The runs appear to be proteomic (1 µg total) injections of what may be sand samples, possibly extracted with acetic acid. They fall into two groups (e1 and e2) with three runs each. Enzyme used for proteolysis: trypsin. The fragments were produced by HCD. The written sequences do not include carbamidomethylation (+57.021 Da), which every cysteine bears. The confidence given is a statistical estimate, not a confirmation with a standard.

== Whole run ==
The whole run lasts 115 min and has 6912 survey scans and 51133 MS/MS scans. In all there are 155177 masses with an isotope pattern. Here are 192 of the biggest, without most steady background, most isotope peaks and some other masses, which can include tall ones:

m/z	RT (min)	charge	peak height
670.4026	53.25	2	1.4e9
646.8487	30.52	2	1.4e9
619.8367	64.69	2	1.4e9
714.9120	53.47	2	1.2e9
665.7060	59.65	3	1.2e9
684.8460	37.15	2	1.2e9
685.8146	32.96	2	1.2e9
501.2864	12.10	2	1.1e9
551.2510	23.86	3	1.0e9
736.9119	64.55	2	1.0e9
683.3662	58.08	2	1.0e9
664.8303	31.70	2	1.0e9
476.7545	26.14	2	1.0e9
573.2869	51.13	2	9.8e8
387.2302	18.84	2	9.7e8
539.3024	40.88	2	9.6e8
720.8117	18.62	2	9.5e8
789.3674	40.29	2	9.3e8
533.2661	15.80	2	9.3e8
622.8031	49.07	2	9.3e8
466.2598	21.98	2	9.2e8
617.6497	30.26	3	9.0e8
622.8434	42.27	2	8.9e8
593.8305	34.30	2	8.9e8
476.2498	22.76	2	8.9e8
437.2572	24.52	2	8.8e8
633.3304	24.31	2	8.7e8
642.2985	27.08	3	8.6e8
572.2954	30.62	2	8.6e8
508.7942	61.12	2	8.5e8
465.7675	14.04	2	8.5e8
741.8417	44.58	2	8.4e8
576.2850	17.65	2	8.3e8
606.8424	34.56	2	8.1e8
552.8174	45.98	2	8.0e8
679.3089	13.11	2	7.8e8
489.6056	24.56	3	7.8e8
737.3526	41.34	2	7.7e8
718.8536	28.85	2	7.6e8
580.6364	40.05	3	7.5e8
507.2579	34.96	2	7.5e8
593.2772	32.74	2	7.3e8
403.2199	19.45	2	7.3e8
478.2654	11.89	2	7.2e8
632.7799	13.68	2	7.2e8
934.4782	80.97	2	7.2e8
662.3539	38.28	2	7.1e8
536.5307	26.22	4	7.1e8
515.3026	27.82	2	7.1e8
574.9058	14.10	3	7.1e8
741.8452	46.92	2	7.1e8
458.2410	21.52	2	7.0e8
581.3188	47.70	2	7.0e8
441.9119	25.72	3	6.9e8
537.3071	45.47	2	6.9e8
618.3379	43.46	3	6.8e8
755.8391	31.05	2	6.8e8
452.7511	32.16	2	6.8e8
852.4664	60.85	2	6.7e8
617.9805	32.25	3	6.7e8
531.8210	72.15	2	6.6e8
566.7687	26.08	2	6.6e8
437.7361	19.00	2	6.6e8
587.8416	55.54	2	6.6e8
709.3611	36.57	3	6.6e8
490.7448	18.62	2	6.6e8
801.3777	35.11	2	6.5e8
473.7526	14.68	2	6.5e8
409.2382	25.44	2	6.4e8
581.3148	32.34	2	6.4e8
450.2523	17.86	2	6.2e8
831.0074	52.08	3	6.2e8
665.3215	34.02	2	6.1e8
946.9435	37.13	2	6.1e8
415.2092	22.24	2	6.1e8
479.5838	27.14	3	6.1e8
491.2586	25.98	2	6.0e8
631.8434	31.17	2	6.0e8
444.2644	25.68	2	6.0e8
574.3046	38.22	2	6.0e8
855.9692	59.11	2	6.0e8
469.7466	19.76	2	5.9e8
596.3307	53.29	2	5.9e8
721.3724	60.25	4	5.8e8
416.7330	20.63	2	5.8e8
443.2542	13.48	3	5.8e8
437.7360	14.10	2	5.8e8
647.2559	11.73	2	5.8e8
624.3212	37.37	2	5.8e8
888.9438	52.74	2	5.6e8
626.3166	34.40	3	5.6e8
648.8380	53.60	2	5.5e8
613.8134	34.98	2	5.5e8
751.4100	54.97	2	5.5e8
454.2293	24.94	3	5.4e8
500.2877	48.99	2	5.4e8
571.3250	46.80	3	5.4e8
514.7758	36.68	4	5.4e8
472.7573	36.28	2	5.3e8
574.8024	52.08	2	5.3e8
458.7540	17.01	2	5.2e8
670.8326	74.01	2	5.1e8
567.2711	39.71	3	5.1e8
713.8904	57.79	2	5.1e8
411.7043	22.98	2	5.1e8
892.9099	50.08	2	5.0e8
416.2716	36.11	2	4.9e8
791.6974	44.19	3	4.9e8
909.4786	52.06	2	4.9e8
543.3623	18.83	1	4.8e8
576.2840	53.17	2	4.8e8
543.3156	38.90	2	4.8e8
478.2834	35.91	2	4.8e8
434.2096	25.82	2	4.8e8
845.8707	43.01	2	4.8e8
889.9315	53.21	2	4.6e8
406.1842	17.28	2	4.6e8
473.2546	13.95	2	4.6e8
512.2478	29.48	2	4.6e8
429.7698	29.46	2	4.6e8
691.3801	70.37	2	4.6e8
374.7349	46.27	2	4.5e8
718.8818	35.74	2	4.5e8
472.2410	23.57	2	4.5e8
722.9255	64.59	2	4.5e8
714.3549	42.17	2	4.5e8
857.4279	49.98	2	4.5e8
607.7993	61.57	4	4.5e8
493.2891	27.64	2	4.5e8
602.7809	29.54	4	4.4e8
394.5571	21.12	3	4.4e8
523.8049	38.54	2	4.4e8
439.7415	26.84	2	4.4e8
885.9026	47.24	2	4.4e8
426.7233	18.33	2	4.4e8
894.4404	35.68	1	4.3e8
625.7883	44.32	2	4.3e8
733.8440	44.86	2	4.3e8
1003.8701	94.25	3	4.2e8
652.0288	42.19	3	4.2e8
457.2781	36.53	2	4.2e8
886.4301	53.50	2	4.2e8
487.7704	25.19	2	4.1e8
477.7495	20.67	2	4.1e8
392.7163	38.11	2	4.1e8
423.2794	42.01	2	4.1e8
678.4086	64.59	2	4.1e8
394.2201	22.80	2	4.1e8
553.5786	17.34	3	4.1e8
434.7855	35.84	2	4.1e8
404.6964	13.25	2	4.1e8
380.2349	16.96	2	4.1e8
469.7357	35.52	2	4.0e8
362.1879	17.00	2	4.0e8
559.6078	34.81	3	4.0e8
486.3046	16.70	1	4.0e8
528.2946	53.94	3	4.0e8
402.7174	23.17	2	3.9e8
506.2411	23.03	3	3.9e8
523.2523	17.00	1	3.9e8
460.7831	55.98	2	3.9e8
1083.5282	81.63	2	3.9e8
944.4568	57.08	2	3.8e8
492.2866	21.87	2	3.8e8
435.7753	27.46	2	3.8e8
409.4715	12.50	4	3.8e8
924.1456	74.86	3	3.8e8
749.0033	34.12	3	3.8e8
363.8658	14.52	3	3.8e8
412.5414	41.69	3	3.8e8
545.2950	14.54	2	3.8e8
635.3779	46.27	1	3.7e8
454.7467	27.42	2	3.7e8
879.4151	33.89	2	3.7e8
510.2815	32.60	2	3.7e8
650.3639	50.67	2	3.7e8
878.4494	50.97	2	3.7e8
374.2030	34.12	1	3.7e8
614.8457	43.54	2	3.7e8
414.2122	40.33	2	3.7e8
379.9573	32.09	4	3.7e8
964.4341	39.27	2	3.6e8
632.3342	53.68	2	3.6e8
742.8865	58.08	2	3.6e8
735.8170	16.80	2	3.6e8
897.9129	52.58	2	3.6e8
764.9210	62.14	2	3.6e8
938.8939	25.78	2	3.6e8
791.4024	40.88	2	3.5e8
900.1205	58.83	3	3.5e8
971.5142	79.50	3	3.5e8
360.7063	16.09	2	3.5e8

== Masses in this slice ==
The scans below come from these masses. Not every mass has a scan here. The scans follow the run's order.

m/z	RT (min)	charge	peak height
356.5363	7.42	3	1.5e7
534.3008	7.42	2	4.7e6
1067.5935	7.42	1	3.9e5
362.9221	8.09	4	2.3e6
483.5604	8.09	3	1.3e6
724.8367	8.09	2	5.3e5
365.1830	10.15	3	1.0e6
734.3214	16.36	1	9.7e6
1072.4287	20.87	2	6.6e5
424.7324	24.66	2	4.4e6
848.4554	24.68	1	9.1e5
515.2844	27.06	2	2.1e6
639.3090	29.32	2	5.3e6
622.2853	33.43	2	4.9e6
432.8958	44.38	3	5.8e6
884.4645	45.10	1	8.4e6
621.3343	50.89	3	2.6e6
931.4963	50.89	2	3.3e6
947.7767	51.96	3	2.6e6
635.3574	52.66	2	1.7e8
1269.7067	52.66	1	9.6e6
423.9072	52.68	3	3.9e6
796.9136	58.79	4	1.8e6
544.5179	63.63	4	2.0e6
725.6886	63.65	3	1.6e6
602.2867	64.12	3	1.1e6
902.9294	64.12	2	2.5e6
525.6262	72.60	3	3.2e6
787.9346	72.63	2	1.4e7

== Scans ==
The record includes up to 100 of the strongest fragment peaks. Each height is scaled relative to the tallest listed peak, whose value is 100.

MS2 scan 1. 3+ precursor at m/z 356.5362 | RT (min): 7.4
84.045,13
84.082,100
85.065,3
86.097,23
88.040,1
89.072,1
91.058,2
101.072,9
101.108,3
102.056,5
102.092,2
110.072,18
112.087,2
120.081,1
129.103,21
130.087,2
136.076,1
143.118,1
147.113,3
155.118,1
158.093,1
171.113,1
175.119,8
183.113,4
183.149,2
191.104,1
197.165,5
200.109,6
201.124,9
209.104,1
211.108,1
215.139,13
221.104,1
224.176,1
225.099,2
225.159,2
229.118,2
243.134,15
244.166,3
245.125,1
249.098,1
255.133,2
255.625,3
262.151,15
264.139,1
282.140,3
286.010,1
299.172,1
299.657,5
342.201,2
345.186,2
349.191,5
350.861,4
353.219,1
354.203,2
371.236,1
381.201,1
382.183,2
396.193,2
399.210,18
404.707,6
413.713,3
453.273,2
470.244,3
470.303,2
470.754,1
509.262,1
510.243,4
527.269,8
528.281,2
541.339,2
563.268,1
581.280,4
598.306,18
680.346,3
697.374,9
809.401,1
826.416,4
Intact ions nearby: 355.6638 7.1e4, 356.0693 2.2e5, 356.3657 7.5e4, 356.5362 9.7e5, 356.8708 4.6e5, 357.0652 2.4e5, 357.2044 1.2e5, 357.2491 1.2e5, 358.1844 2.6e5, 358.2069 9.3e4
Likeliest peptide: KLEVAQHSR
Match probability: 99%
Runners-up: none in contention
Peaks accounted for:
84.045	Imm-E-H2O
84.082	Imm-K-NH3
86.097	Imm-L/I
101.072	Imm-Q
101.108	a1
102.056	Imm-E
110.072	Imm-H
112.087	Imm-R-NH3
143.118	int(VA-CO)
158.093	y1-NH3
171.113	int(VA)
175.119	y1
191.104	y3-H2O²⁺
200.109	y3²⁺
201.124	int(EV-CO)
211.108	int(EV-H2O)
215.139	int(LE-CO)
224.176	b2-H2O
225.099	int(HS)
225.159	b2-NH3
229.118	int(EV)
243.134	int(LE)
245.125	y2-NH3
255.133	y4-H2O²⁺
255.625	y4-NH3²⁺
262.151	y2
264.139	y4²⁺
299.172	int(VAQ)
299.657	y5²⁺
342.201	int(LEV)
349.191	y6²⁺
350.861	prec-NH3³⁺
353.219	b3-H2O
354.203	b3-NH3
381.201	y3-H2O
382.183	y3-NH3
399.210	y3
404.707	y7-H2O²⁺
413.713	y7²⁺
453.273	b4-NH3
470.303	b4
509.262	y4-H2O
510.243	y4-NH3
527.269	y4
541.339	b5
581.280	y5-NH3
598.306	y5
680.346	y6-NH3
697.374	y6
826.416	y7

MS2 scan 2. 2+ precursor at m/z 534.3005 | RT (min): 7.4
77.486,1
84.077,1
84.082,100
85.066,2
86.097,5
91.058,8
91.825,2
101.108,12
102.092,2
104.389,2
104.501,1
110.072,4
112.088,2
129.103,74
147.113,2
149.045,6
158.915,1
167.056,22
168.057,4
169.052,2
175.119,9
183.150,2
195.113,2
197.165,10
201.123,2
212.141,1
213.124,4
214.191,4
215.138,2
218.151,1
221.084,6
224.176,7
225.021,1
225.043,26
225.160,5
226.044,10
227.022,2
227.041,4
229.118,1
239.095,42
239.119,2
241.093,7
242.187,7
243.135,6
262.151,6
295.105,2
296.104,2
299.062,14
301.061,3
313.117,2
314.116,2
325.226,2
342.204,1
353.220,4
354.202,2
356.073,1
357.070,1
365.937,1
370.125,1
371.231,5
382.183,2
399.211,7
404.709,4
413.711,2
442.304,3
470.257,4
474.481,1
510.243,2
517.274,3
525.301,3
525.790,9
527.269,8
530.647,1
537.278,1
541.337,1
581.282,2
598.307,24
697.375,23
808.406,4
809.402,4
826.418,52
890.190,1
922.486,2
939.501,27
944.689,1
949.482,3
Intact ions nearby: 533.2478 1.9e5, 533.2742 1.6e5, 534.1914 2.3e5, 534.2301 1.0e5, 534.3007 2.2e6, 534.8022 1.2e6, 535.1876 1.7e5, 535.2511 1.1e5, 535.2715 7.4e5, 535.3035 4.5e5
The same neutral mass as scan 1, in a different charge state and at about the same time. Recurring here: scan 1's y1, y2, y3, y4, y5, y6, y7 and y7²⁺.
Likeliest peptide: KLEVAQHSR
Match probability: 99%
Runners-up: none in contention
Peaks accounted for:
84.082	Imm-K-NH3
86.097	Imm-L/I
101.108	a1
110.072	Imm-H
112.088	Imm-R-NH3
175.119	y1
214.191	a2
224.176	b2-H2O
225.160	b2-NH3
242.187	b2
262.151	y2
342.204	int(LEV)
353.220	b3-H2O
354.202	b3-NH3
371.231	b3
382.183	y3-NH3
399.211	y3
404.709	y7-H2O²⁺
413.711	y7²⁺
470.257	y8²⁺
510.243	y4-NH3
525.301	prec-H2O²⁺
525.790	prec-NH3²⁺
527.269	y4
541.337	b5
581.282	y5-NH3
598.307	y5
697.375	y6
808.406	y7-H2O
809.402	y7-NH3
826.418	y7
922.486	y8-NH3
939.501	y8

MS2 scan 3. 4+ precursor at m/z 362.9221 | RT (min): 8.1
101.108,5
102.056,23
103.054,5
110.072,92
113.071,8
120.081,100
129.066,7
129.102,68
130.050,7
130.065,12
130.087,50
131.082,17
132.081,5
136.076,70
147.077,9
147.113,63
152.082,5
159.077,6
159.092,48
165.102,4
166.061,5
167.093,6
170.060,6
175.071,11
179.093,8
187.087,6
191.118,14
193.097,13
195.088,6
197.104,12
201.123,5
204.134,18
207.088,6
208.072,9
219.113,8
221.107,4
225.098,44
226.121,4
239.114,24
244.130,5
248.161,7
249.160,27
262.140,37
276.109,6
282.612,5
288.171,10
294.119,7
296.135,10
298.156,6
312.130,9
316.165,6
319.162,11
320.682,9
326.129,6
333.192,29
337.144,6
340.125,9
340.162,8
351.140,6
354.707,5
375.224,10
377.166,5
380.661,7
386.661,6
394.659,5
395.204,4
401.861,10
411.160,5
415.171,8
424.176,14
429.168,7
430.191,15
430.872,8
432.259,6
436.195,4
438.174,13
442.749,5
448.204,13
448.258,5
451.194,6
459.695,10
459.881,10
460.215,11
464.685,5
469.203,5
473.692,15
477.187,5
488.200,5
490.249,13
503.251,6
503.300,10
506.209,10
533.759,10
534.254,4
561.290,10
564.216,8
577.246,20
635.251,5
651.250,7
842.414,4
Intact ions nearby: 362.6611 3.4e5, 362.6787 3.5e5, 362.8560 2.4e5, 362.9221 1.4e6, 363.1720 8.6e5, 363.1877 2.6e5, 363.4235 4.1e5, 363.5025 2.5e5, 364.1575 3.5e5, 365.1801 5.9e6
Likeliest peptide: ASSHSHDSHAVWK
Match probability: 99%
Runners-up: none in contention
Peaks accounted for:
101.108	Imm-K
110.072	Imm-H
129.102	y1-H2O
130.087	y1-NH3
131.082	a2
147.113	y1
159.077	b2
159.092	Imm-W
294.119	int(SSH-H2O)
296.135	int(SHA)
312.130	int(SSH)
316.165	y2-NH3
320.682	y5²⁺
333.192	y2
340.125	int(SHD)
395.204	int(SHAV)
401.861	y10³⁺
411.160	int(DSHA)
430.872	y11³⁺
432.259	y3
459.881	y12³⁺
460.215	y12³⁺+i
464.685	b9-H2O²⁺
473.692	b9²⁺
477.187	int(HSHD)
503.300	y4
533.759	y9²⁺
842.414	y7

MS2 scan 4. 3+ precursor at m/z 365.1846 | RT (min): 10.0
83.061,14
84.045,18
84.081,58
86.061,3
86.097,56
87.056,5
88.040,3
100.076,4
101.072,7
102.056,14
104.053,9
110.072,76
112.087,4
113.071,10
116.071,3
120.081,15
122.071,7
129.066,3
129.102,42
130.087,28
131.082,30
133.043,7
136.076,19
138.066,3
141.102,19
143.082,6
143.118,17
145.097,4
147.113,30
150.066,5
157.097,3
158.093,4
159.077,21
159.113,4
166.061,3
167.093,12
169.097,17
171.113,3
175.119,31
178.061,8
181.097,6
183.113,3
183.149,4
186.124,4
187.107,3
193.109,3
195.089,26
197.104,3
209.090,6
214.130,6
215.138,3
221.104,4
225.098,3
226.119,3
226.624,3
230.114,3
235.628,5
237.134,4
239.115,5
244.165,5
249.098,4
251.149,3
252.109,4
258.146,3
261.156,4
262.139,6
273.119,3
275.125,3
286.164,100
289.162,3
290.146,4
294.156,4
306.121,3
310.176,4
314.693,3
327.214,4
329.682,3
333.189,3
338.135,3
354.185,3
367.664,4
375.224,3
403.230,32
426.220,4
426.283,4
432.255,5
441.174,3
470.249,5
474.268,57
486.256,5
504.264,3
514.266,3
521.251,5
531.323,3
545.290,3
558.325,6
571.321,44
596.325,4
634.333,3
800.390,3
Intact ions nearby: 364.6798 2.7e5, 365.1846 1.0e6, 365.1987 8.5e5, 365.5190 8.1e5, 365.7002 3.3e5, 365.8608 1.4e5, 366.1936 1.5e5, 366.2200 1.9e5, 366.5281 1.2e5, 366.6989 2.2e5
Likeliest peptide: none found

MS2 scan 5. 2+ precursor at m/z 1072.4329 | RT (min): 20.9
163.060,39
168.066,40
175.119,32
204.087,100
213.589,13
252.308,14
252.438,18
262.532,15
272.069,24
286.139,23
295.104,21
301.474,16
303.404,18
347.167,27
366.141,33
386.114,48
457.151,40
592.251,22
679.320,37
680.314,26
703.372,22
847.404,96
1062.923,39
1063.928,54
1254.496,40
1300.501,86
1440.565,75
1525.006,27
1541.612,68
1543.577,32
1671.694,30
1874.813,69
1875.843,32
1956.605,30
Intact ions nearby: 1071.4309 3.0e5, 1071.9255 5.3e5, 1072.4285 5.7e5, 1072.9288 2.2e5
Likeliest peptide: QCNAQTGECSCPAGFQGDR via the M+1 peak
Match probability: 85%
Runners-up: none in contention
Peaks accounted for:
175.119	y1
272.069	b2-NH3
347.167	y3
386.114	b3-NH3
457.151	b4-NH3
679.320	y6
847.404	y8
1062.923	prec-H2O²⁺
1254.496	y11
1440.565	y13
1541.612	y14

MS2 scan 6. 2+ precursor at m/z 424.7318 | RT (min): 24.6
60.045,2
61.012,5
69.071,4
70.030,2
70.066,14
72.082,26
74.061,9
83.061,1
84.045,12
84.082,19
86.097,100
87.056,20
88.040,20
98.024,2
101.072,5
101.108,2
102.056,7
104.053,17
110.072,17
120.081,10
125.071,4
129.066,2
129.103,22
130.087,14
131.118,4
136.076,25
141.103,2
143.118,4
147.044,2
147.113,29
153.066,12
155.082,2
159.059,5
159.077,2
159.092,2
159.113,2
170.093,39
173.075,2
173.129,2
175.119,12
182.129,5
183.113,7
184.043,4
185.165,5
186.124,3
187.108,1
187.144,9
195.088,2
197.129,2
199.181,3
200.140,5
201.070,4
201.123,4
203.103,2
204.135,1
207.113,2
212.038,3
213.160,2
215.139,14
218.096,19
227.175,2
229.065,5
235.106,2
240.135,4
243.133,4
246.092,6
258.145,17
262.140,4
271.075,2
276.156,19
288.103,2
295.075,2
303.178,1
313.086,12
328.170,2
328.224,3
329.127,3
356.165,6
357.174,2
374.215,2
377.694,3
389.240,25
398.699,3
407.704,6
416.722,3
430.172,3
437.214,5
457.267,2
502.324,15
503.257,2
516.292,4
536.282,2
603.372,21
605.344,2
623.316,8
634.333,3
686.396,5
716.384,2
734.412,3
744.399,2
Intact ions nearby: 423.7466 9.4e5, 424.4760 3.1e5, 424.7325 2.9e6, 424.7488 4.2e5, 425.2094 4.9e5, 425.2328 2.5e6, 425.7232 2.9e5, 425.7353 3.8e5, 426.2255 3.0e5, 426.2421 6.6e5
Likeliest peptide: NMTILEK
Match probability: 99%
Runners-up: none in contention
Peaks accounted for:
74.061	Imm-T
84.045	Imm-E-H2O
84.082	Imm-K-NH3
86.097	Imm-L/I
87.056	a1
101.108	Imm-K
102.056	Imm-E
104.053	Imm-M
129.103	y1-H2O
130.087	y1-NH3
147.113	y1
218.096	a2
229.065	b2-NH3
246.092	b2
258.145	y2-H2O
276.156	y2
328.224	int(TIL)
329.127	b3-H2O
389.240	y3
457.267	int(TILE)
502.324	y4
603.372	y5
734.412	y6

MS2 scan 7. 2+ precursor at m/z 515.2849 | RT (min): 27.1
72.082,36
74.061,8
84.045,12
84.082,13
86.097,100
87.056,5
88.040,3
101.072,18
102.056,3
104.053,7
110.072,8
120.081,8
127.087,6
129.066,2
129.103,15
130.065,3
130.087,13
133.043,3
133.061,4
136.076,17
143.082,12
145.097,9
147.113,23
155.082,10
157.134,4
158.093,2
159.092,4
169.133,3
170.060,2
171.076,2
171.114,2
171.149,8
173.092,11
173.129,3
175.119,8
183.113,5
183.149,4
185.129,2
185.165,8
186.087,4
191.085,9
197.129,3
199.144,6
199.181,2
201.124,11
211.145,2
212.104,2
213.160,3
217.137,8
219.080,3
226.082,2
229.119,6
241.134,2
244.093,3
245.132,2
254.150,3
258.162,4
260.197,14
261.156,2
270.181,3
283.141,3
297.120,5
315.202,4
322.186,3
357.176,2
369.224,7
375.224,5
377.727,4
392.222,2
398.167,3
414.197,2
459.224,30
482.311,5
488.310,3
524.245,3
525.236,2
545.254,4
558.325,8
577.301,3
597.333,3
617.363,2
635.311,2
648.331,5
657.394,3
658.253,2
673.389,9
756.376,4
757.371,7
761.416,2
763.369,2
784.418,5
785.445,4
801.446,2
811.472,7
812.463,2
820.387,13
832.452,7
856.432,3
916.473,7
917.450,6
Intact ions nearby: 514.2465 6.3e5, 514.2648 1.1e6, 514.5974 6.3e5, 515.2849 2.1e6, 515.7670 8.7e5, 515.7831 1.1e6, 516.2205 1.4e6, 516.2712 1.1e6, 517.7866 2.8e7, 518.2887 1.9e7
Likeliest peptide: LDQGQLDIK
Match probability: 99%
Runners-up: none in contention
Peaks accounted for:
84.045	Imm-Q-NH3
84.082	Imm-K-NH3
86.097	Imm-L/I
88.040	Imm-D
101.072	Imm-Q
129.103	y1-H2O
130.087	y1-NH3
147.113	y1
201.124	a2
229.119	b2
260.197	y2
357.176	b3
375.224	y3
392.222	y7-H2O²⁺
414.197	b4
488.310	y4
524.245	b5-H2O
525.236	b5-NH3
673.389	y6
784.418	y7-NH3
801.446	y7
916.473	y8

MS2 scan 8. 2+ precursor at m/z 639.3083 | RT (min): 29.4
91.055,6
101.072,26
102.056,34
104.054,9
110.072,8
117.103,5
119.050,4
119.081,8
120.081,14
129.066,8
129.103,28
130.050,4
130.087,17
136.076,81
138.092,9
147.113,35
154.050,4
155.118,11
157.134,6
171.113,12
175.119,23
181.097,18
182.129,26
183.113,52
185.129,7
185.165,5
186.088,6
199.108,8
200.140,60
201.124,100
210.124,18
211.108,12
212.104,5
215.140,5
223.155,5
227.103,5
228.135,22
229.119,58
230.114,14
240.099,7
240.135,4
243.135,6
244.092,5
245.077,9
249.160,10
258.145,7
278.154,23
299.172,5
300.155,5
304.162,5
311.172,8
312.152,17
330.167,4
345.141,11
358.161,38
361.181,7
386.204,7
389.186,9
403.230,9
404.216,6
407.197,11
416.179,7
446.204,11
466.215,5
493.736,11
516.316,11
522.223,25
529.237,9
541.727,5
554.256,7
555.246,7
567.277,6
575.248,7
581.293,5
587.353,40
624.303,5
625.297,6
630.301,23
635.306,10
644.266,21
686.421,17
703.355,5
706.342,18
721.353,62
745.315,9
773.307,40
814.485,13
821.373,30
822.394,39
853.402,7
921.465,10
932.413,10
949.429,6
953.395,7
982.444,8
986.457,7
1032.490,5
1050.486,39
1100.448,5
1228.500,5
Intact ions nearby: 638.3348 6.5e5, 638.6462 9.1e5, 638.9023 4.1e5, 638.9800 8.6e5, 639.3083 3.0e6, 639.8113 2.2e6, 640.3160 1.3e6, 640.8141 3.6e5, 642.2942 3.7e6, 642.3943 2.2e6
Likeliest peptide: QVTQDAIDEMK
Match probability: 99%
Runners-up: none in contention
Peaks accounted for:
101.072	a1
102.056	Imm-E
104.054	Imm-M
129.103	y1-H2O
130.087	y1-NH3
147.113	y1
200.140	a2
210.124	b2-H2O
211.108	b2-NH3
228.135	b2
278.154	y2
300.155	int(DAI)
311.172	b3-H2O
312.152	b3-NH3
345.141	int(TQD)
358.161	int(IDE)
389.186	y3-H2O
407.197	y3
416.179	int(TQDA)
466.215	y8-H2O²⁺
522.223	y4
554.256	b5-H2O
555.246	b5-NH3
625.297	b6-H2O
630.301	prec-H2O²⁺
635.306	y5
706.342	y6
821.373	y7
853.402	b8-H2O
932.413	y8-NH3
949.429	y8
982.444	b9-H2O
1050.486	y9
Another precursor seems to contribute: REQDDEPTEQVAIVER, 3+, precursor 638.65. Ions: y1 175.119, y2 304.162, y3 403.230, y4 516.316, b4 529.237, y5 587.353, b5 644.266, y6 686.421, b6 773.307, y7 814.485, b9 1100.448

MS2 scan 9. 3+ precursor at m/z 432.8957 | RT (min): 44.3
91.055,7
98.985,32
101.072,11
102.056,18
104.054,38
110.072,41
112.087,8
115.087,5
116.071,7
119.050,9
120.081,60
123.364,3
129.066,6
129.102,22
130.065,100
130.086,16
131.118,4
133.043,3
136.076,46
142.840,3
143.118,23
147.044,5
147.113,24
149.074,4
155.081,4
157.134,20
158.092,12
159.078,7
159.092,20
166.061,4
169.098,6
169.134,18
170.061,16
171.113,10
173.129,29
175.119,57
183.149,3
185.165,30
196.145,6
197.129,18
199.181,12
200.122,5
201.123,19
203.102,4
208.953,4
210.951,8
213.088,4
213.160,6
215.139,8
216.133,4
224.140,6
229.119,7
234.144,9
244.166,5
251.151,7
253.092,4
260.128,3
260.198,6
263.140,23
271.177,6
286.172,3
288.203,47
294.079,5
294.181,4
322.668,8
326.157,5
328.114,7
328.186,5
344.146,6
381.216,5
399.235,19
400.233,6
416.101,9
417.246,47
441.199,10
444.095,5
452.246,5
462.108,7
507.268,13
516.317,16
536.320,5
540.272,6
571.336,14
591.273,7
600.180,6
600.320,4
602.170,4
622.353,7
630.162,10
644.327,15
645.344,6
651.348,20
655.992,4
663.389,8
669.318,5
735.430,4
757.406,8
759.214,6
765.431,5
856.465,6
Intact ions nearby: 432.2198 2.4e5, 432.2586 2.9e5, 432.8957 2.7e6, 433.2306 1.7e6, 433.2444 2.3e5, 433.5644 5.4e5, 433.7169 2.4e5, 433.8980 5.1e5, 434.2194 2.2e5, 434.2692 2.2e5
Likeliest peptide: PDDIVLHFNAR
Match probability: 90%
Runners-up: none in contention
Peaks accounted for:
110.072	Imm-H
112.087	Imm-R-NH3
120.081	Imm-F
158.092	y1-NH3
175.119	y1
213.088	b2
322.668	y5²⁺
328.114	b3
441.199	b4
507.268	y4
540.272	b5
600.320	y10²⁺
644.327	y5
757.406	y6

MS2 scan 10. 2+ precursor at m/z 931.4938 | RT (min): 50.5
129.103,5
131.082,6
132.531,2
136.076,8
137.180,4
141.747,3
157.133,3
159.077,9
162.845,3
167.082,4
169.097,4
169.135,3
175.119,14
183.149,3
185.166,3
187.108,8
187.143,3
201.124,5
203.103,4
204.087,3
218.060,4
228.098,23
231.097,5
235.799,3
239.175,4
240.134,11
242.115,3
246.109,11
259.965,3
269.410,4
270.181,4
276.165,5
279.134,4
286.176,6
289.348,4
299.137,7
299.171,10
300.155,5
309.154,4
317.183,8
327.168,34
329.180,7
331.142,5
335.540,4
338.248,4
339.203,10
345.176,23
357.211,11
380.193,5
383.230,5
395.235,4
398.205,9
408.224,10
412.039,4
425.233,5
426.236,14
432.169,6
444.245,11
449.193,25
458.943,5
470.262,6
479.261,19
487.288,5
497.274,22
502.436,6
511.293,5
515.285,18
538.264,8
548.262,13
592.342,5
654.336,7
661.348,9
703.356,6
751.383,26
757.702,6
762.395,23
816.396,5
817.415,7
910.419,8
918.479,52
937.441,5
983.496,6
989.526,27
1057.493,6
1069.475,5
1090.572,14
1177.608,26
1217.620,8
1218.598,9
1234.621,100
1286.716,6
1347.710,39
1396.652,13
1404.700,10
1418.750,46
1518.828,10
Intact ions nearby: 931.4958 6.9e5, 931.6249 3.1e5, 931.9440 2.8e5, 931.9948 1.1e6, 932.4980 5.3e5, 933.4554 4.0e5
Likeliest peptide: SASVVAIGSTAGVTLVCNR
Match probability: 99%
Runners-up: none in contention
Peaks accounted for:
131.082	a2
159.077	b2
169.097	int(SV-H2O)
175.119	y1
187.108	int(SV)
201.124	int(VT)
228.098	b3-H2O
246.109	b3
270.181	int(VVA)
286.176	int(SVV)
317.183	a4
327.168	b4-H2O
329.180	int(AIGS)
345.176	b4
357.211	int(ASVV)
426.236	b5-H2O
432.169	y3-NH3
444.245	b5
449.193	y3
487.288	a6
497.274	b6-H2O
515.285	b6
548.262	y4
661.348	y5
762.395	y6
918.479	y8
989.526	y9
1090.572	y10
1177.608	y11
1234.621	y12
1347.710	y13
1418.750	y14

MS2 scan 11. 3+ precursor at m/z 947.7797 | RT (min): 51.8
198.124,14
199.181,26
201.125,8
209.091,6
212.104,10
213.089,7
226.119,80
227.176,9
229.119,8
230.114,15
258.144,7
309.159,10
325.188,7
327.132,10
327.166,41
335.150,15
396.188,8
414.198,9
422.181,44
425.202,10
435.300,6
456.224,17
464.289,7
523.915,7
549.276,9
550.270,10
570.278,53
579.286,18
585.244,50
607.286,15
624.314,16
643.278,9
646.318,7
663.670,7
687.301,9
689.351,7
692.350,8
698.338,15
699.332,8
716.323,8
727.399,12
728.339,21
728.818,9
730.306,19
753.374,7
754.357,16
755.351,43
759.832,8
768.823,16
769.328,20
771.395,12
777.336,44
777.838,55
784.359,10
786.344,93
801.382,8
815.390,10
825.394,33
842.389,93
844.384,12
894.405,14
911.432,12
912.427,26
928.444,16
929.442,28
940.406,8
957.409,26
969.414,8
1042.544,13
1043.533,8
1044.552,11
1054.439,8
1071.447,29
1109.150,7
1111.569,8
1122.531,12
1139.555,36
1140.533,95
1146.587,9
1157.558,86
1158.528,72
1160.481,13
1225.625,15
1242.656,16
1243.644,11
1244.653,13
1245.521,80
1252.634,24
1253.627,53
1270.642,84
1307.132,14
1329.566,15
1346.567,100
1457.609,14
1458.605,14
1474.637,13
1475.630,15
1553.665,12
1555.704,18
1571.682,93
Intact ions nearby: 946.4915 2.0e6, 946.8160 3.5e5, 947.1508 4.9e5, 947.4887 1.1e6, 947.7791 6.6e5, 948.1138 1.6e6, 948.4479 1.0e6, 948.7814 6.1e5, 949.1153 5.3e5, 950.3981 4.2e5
Likeliest peptide: QTLSHGFASLDIPQTSSNDSGLYSCR
Match probability: 99%
Runners-up: none in contention
Peaks accounted for:
198.124	int(PQ-CO)
201.125	int(LS)
212.104	b2-H2O
213.089	b2-NH3
226.119	int(PQ)
229.119	int(LD)
230.114	b2
258.144	int(SGL)
309.159	int(PQT-H2O)
325.188	b3-H2O
327.166	int(PQT)
335.150	y2
414.198	int(PQTS)
422.181	y3
456.224	b9-H2O²⁺
549.276	b5-H2O
550.270	b5-NH3
570.278	b11-H2O²⁺
579.286	b11²⁺
585.244	y4
607.286	b6-NH3
624.314	b6
698.338	y5
728.818	y13-H2O²⁺
753.374	b7-H2O
754.357	b7-NH3
755.351	y6
777.336	y14-H2O²⁺
777.838	y14-NH3²⁺
786.344	y14²⁺
825.394	b8-NH3
842.389	y7
911.432	b9-H2O
912.427	b9-NH3
929.442	b9
957.409	y8
1042.544	b10
1054.439	y9-NH3
1071.447	y9
1139.555	b11-H2O
1140.533	b11-NH3
1157.558	b11
1242.656	a12
1245.521	y11
1252.634	b12-H2O
1253.627	b12-NH3
1270.642	b12
1346.567	y12
1457.609	y13-NH3
1458.605	y13-NH3+i
1474.637	y13
1475.630	y13+i
1553.665	y14-H2O
1571.682	y14

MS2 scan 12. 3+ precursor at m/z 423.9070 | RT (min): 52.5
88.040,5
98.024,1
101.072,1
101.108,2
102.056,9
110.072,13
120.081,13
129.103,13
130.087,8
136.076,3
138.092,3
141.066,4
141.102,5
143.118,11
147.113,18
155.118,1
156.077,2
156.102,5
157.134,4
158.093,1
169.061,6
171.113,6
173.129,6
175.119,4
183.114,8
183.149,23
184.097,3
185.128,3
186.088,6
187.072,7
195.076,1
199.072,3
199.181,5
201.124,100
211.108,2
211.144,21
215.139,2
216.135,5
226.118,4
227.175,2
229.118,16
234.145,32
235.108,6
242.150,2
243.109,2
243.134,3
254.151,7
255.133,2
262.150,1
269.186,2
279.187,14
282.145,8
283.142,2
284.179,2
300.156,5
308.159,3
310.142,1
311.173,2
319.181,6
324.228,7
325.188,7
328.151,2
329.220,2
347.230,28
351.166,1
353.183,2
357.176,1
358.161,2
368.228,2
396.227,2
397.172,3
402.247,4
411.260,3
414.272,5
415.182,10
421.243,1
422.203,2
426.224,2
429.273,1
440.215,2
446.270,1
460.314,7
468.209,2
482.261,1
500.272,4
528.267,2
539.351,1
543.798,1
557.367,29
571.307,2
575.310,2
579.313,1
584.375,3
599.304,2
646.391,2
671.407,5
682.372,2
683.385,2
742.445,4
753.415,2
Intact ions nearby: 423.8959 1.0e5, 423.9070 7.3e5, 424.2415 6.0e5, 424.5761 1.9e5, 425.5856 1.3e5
Likeliest peptide: DLEGLANPIISK
Match probability: 99%
Runners-up: none in contention
Peaks accounted for:
88.040	a1
101.108	Imm-K
102.056	Imm-E
129.103	y1-H2O
130.087	y1-NH3
143.118	int(GL-CO)
147.113	y1
157.134	int(LA-CO)
158.093	int(AN-CO)
169.061	int(EG-H2O)
171.113	int(GL)
183.149	int(PI-CO)
185.128	int(LA)
186.088	int(AN)
187.072	int(EG)
199.181	int(II-CO)
201.124	a2
211.108	b2-H2O
211.144	int(PI)
215.139	int(LE-CO)
216.135	y2-H2O
227.175	int(II)
229.118	b2
234.145	y2
242.150	int(GLA)
243.134	int(LE)
279.187	y5²⁺
282.145	int(LEG-H2O)
283.142	int(ANP)
300.156	int(LEG)
324.228	int(PII)
325.188	int(NPI)
329.220	y3-H2O
347.230	y3
358.161	b3
396.227	int(LANP)
397.172	b4-H2O
411.260	int(PIIS)
415.182	b4
460.314	y4
500.272	a5
528.267	b5
539.351	y5-H2O
557.367	y5
571.307	a6
599.304	b6
671.407	y6
742.445	y7

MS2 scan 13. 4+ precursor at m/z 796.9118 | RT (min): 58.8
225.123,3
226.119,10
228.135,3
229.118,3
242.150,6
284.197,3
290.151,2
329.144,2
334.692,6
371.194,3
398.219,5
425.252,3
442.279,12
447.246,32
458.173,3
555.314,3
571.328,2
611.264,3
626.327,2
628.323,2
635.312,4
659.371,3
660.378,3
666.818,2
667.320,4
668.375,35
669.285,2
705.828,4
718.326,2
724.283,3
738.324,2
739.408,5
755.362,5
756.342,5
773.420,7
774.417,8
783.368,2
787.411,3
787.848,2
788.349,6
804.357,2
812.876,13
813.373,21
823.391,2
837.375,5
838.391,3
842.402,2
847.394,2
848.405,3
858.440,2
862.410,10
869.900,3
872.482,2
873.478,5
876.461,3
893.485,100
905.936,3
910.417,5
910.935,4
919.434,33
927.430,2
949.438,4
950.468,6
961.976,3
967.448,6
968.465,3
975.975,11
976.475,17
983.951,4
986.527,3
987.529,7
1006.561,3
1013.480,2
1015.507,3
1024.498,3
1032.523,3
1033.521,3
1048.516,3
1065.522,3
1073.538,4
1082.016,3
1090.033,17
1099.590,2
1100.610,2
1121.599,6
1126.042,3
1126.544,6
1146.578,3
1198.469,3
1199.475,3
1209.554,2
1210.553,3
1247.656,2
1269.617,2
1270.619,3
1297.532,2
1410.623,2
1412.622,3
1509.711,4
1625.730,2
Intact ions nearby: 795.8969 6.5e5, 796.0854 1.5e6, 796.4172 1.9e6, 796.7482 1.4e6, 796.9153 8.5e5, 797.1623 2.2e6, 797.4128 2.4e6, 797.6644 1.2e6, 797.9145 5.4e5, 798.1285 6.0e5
Likeliest peptide: IVATNESGKDEHEVDVNILDIPGAPEGPLR
Match probability: 99%
Runners-up: none in contention
Peaks accounted for:
226.119	int(PGA)
228.135	int(NI)
229.118	int(EV)
284.197	b3
329.144	int(DVN)
334.692	y6²⁺
425.252	y4-NH3
442.279	y4
447.246	y9²⁺
571.328	y5
628.323	b6
668.375	y6
705.828	b13²⁺
739.408	y7
755.362	b14²⁺
804.357	b15-NH3²⁺
812.876	b15²⁺
813.373	b15²⁺+i
862.410	b16²⁺
876.461	y9-NH3
893.485	y9
910.417	b17-H2O²⁺
919.434	b17²⁺
967.448	b18-NH3²⁺
975.975	b18²⁺
976.475	b18²⁺+i
1006.561	y10
1015.507	b10
1024.498	y29³⁺
1032.523	b19²⁺
1090.033	b20²⁺
1121.599	y11
1126.544	b11-H2O
1146.578	b21²⁺
1270.619	y24-NH3²⁺
1509.711	b14
Another precursor seems to contribute: LQESEVHSIYTLNVNGQEVVK, 3+, precursor 796.08. Ions: b2 242.150, b3 371.194, y6 659.371, y7 773.420, b7 823.391, y8 872.482, y9 986.527

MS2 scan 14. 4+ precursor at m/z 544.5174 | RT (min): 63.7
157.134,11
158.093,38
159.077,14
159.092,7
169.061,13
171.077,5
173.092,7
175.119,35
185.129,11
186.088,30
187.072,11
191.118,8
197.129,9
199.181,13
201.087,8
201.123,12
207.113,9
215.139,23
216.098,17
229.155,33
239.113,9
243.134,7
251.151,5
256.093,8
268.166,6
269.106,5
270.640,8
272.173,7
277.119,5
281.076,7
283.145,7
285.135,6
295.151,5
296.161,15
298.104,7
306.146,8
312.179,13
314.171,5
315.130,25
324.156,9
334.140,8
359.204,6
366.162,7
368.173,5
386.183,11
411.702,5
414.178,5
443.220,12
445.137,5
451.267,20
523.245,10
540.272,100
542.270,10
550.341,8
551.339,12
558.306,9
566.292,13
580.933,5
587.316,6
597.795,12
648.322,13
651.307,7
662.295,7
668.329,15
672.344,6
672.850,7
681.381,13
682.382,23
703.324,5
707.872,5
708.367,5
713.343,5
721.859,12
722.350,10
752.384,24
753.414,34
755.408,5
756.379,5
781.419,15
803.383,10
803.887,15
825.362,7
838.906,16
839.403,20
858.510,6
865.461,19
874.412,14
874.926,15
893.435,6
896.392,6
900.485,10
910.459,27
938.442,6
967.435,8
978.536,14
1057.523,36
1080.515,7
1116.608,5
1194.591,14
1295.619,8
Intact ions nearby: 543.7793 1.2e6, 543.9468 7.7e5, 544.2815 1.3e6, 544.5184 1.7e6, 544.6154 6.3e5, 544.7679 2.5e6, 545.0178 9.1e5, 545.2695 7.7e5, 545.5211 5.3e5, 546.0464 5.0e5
Likeliest peptide: NAELAAYFTHFELQPMHR
Match probability: 99%
Runners-up: none in contention
Peaks accounted for:
157.134	int(LA-CO)
158.093	a2
169.061	b2-NH3
173.092	int(AE-CO)
175.119	y1
185.129	int(LA)
186.088	b2
201.087	int(AE)
215.139	int(EL-CO)
239.113	int(TH)
243.134	int(EL)
269.106	int(MH)
270.640	y4²⁺
277.119	int(FE)
285.135	int(HF)
295.151	y2-NH3
296.161	int(AEL-H2O)
298.104	b3-NH3
306.146	int(AAY)
312.179	y2
314.171	int(AEL)
315.130	b3
366.162	int(PMH)
368.173	int(FTH-H2O)
386.183	int(FTH)
414.178	int(HFE)
443.220	y3
523.245	y4-NH3
540.272	y4
597.795	y9²⁺
648.322	y10²⁺
651.307	y5-NH3
668.329	y5
713.343	y11-NH3²⁺
721.859	y11²⁺
781.419	y6
803.383	y12²⁺
803.887	y12²⁺+i
838.906	y13²⁺
839.403	y13²⁺+i
874.412	y14²⁺
893.435	y7-NH3
910.459	y7
1057.523	y8
1194.591	y9
1295.619	y10

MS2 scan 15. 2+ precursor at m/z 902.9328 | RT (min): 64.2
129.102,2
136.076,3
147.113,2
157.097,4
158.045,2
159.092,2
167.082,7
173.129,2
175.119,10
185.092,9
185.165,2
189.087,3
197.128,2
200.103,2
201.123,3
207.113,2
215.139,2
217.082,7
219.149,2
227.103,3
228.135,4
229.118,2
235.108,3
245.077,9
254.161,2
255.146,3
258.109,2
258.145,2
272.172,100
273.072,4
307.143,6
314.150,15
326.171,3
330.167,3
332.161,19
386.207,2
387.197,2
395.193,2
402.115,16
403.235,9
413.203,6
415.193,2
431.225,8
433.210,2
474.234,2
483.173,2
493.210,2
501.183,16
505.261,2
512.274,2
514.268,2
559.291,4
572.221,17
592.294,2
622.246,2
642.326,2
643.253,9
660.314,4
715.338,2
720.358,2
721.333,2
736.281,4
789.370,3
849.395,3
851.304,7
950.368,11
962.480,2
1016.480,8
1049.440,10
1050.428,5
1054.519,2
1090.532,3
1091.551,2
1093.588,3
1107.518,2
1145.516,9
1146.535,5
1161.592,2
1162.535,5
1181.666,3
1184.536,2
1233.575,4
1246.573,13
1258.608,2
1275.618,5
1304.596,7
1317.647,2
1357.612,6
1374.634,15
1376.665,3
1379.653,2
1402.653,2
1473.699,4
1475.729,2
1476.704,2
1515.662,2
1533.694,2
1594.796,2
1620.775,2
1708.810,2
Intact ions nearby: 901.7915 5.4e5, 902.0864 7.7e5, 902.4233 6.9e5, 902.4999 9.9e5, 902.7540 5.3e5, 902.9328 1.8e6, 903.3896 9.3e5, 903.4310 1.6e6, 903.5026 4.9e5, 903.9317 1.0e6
Likeliest peptide: PSFVQTELNEWSDPR
Match probability: 99%
Runners-up: none in contention
Peaks accounted for:
157.097	a2
159.092	Imm-W
167.082	b2-H2O
175.119	y1
185.092	b2
207.113	int(SF-CO)
228.135	int(VQ)
235.108	int(SF)
254.161	y2-H2O
255.146	y2-NH3
272.172	y2
314.150	b3-H2O
332.161	b3
387.197	y3
403.235	a4
431.225	b4
474.234	y4
559.291	b5
642.326	b6-H2O
660.314	y5
789.370	b7
1016.480	y8
1145.516	y9
1246.573	y10
1357.612	y11-NH3
1374.634	y11
1473.699	y12
1515.662	b13-H2O
1533.694	b13
1620.775	y13

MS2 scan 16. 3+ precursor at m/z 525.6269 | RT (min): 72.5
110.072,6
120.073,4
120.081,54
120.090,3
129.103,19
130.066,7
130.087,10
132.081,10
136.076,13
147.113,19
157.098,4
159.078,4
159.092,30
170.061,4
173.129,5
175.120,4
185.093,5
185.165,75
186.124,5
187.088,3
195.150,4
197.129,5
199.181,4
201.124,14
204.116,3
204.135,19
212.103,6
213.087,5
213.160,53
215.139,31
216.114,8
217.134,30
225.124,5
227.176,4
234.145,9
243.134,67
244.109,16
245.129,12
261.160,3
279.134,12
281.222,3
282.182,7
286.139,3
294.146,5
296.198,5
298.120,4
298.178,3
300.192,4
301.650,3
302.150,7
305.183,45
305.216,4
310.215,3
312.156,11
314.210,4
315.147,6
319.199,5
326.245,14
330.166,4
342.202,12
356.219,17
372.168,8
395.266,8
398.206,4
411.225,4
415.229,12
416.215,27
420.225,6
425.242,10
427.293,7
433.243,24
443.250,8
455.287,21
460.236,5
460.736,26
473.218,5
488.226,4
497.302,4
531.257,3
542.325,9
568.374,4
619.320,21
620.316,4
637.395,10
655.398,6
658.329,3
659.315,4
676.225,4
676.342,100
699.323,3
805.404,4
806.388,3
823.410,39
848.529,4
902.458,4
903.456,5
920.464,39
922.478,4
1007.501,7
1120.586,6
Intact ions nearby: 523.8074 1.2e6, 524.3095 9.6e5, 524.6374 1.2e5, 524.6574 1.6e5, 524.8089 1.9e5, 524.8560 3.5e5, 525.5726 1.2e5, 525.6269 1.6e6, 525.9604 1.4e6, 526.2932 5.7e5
Likeliest peptide: LVLELSPFGWQTGK
Match probability: 99%
Runners-up: none in contention
Peaks accounted for:
120.081	Imm-F
129.103	y1-H2O
130.087	y1-NH3
147.113	y1
157.098	int(SP-CO)
159.078	int(TG)
159.092	Imm-W
173.129	int(LS-CO)
185.093	int(SP)
185.165	a2
186.124	y2-H2O
195.150	b2-H2O
201.124	int(LS)
204.135	y2
213.160	b2
215.139	int(LE-CO)
216.114	int(GW-CO)
217.134	int(PF-CO)
225.124	int(LE-H2O)
243.134	int(LE)
244.109	int(GW)
245.129	int(PF)
298.178	int(LSP)
301.650	y5-NH3²⁺
302.150	int(PFG)
305.183	y3
312.156	int(ELS-H2O)
315.147	int(WQ)
326.245	b3
330.166	int(ELS)
342.202	int(VLE)
356.219	int(LEL)
372.168	int(GWQ)
415.229	y4-H2O
416.215	y4-NH3
427.293	a4
433.243	y4
443.250	int(LELS)
455.287	b4
460.736	y8²⁺
473.218	int(GWQT)
568.374	b5
619.320	y5
637.395	b6-H2O
655.398	b6
658.329	y6-H2O
659.315	y6-NH3
676.342	y6
805.404	y7-H2O
806.388	y7-NH3
823.410	y7
902.458	y8-H2O
920.464	y8
1007.501	y9
1120.586	y10

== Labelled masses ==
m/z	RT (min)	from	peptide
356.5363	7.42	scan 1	KLEVAQHSR
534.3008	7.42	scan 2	KLEVAQHSR
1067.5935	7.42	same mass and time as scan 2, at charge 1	KLEVAQHSR
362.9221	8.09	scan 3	ASSHSHDSHAVWK
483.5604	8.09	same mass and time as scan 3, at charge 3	ASSHSHDSHAVWK
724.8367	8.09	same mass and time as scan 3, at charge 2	ASSHSHDSHAVWK
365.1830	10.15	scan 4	not assigned
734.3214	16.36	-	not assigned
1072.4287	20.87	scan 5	QCNAQTGECSCPAGFQGDR via the M+1 peak
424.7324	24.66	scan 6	NMTILEK
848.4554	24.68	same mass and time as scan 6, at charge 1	NMTILEK
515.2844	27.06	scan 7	LDQGQLDIK
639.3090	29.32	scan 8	QVTQDAIDEMK
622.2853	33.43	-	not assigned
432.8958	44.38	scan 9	PDDIVLHFNAR
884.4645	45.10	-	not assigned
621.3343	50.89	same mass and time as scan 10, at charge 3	SASVVAIGSTAGVTLVCNR
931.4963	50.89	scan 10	SASVVAIGSTAGVTLVCNR
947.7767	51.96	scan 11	QTLSHGFASLDIPQTSSNDSGLYSCR
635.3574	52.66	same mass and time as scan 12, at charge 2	DLEGLANPIISK
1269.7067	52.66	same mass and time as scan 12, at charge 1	DLEGLANPIISK
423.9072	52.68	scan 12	DLEGLANPIISK
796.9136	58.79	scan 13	IVATNESGKDEHEVDVNILDIPGAPEGPLR
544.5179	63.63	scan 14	NAELAAYFTHFELQPMHR
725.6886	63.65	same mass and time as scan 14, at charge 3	NAELAAYFTHFELQPMHR
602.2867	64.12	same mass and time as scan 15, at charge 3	PSFVQTELNEWSDPR
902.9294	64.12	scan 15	PSFVQTELNEWSDPR
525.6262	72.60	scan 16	LVLELSPFGWQTGK
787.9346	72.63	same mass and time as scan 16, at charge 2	LVLELSPFGWQTGK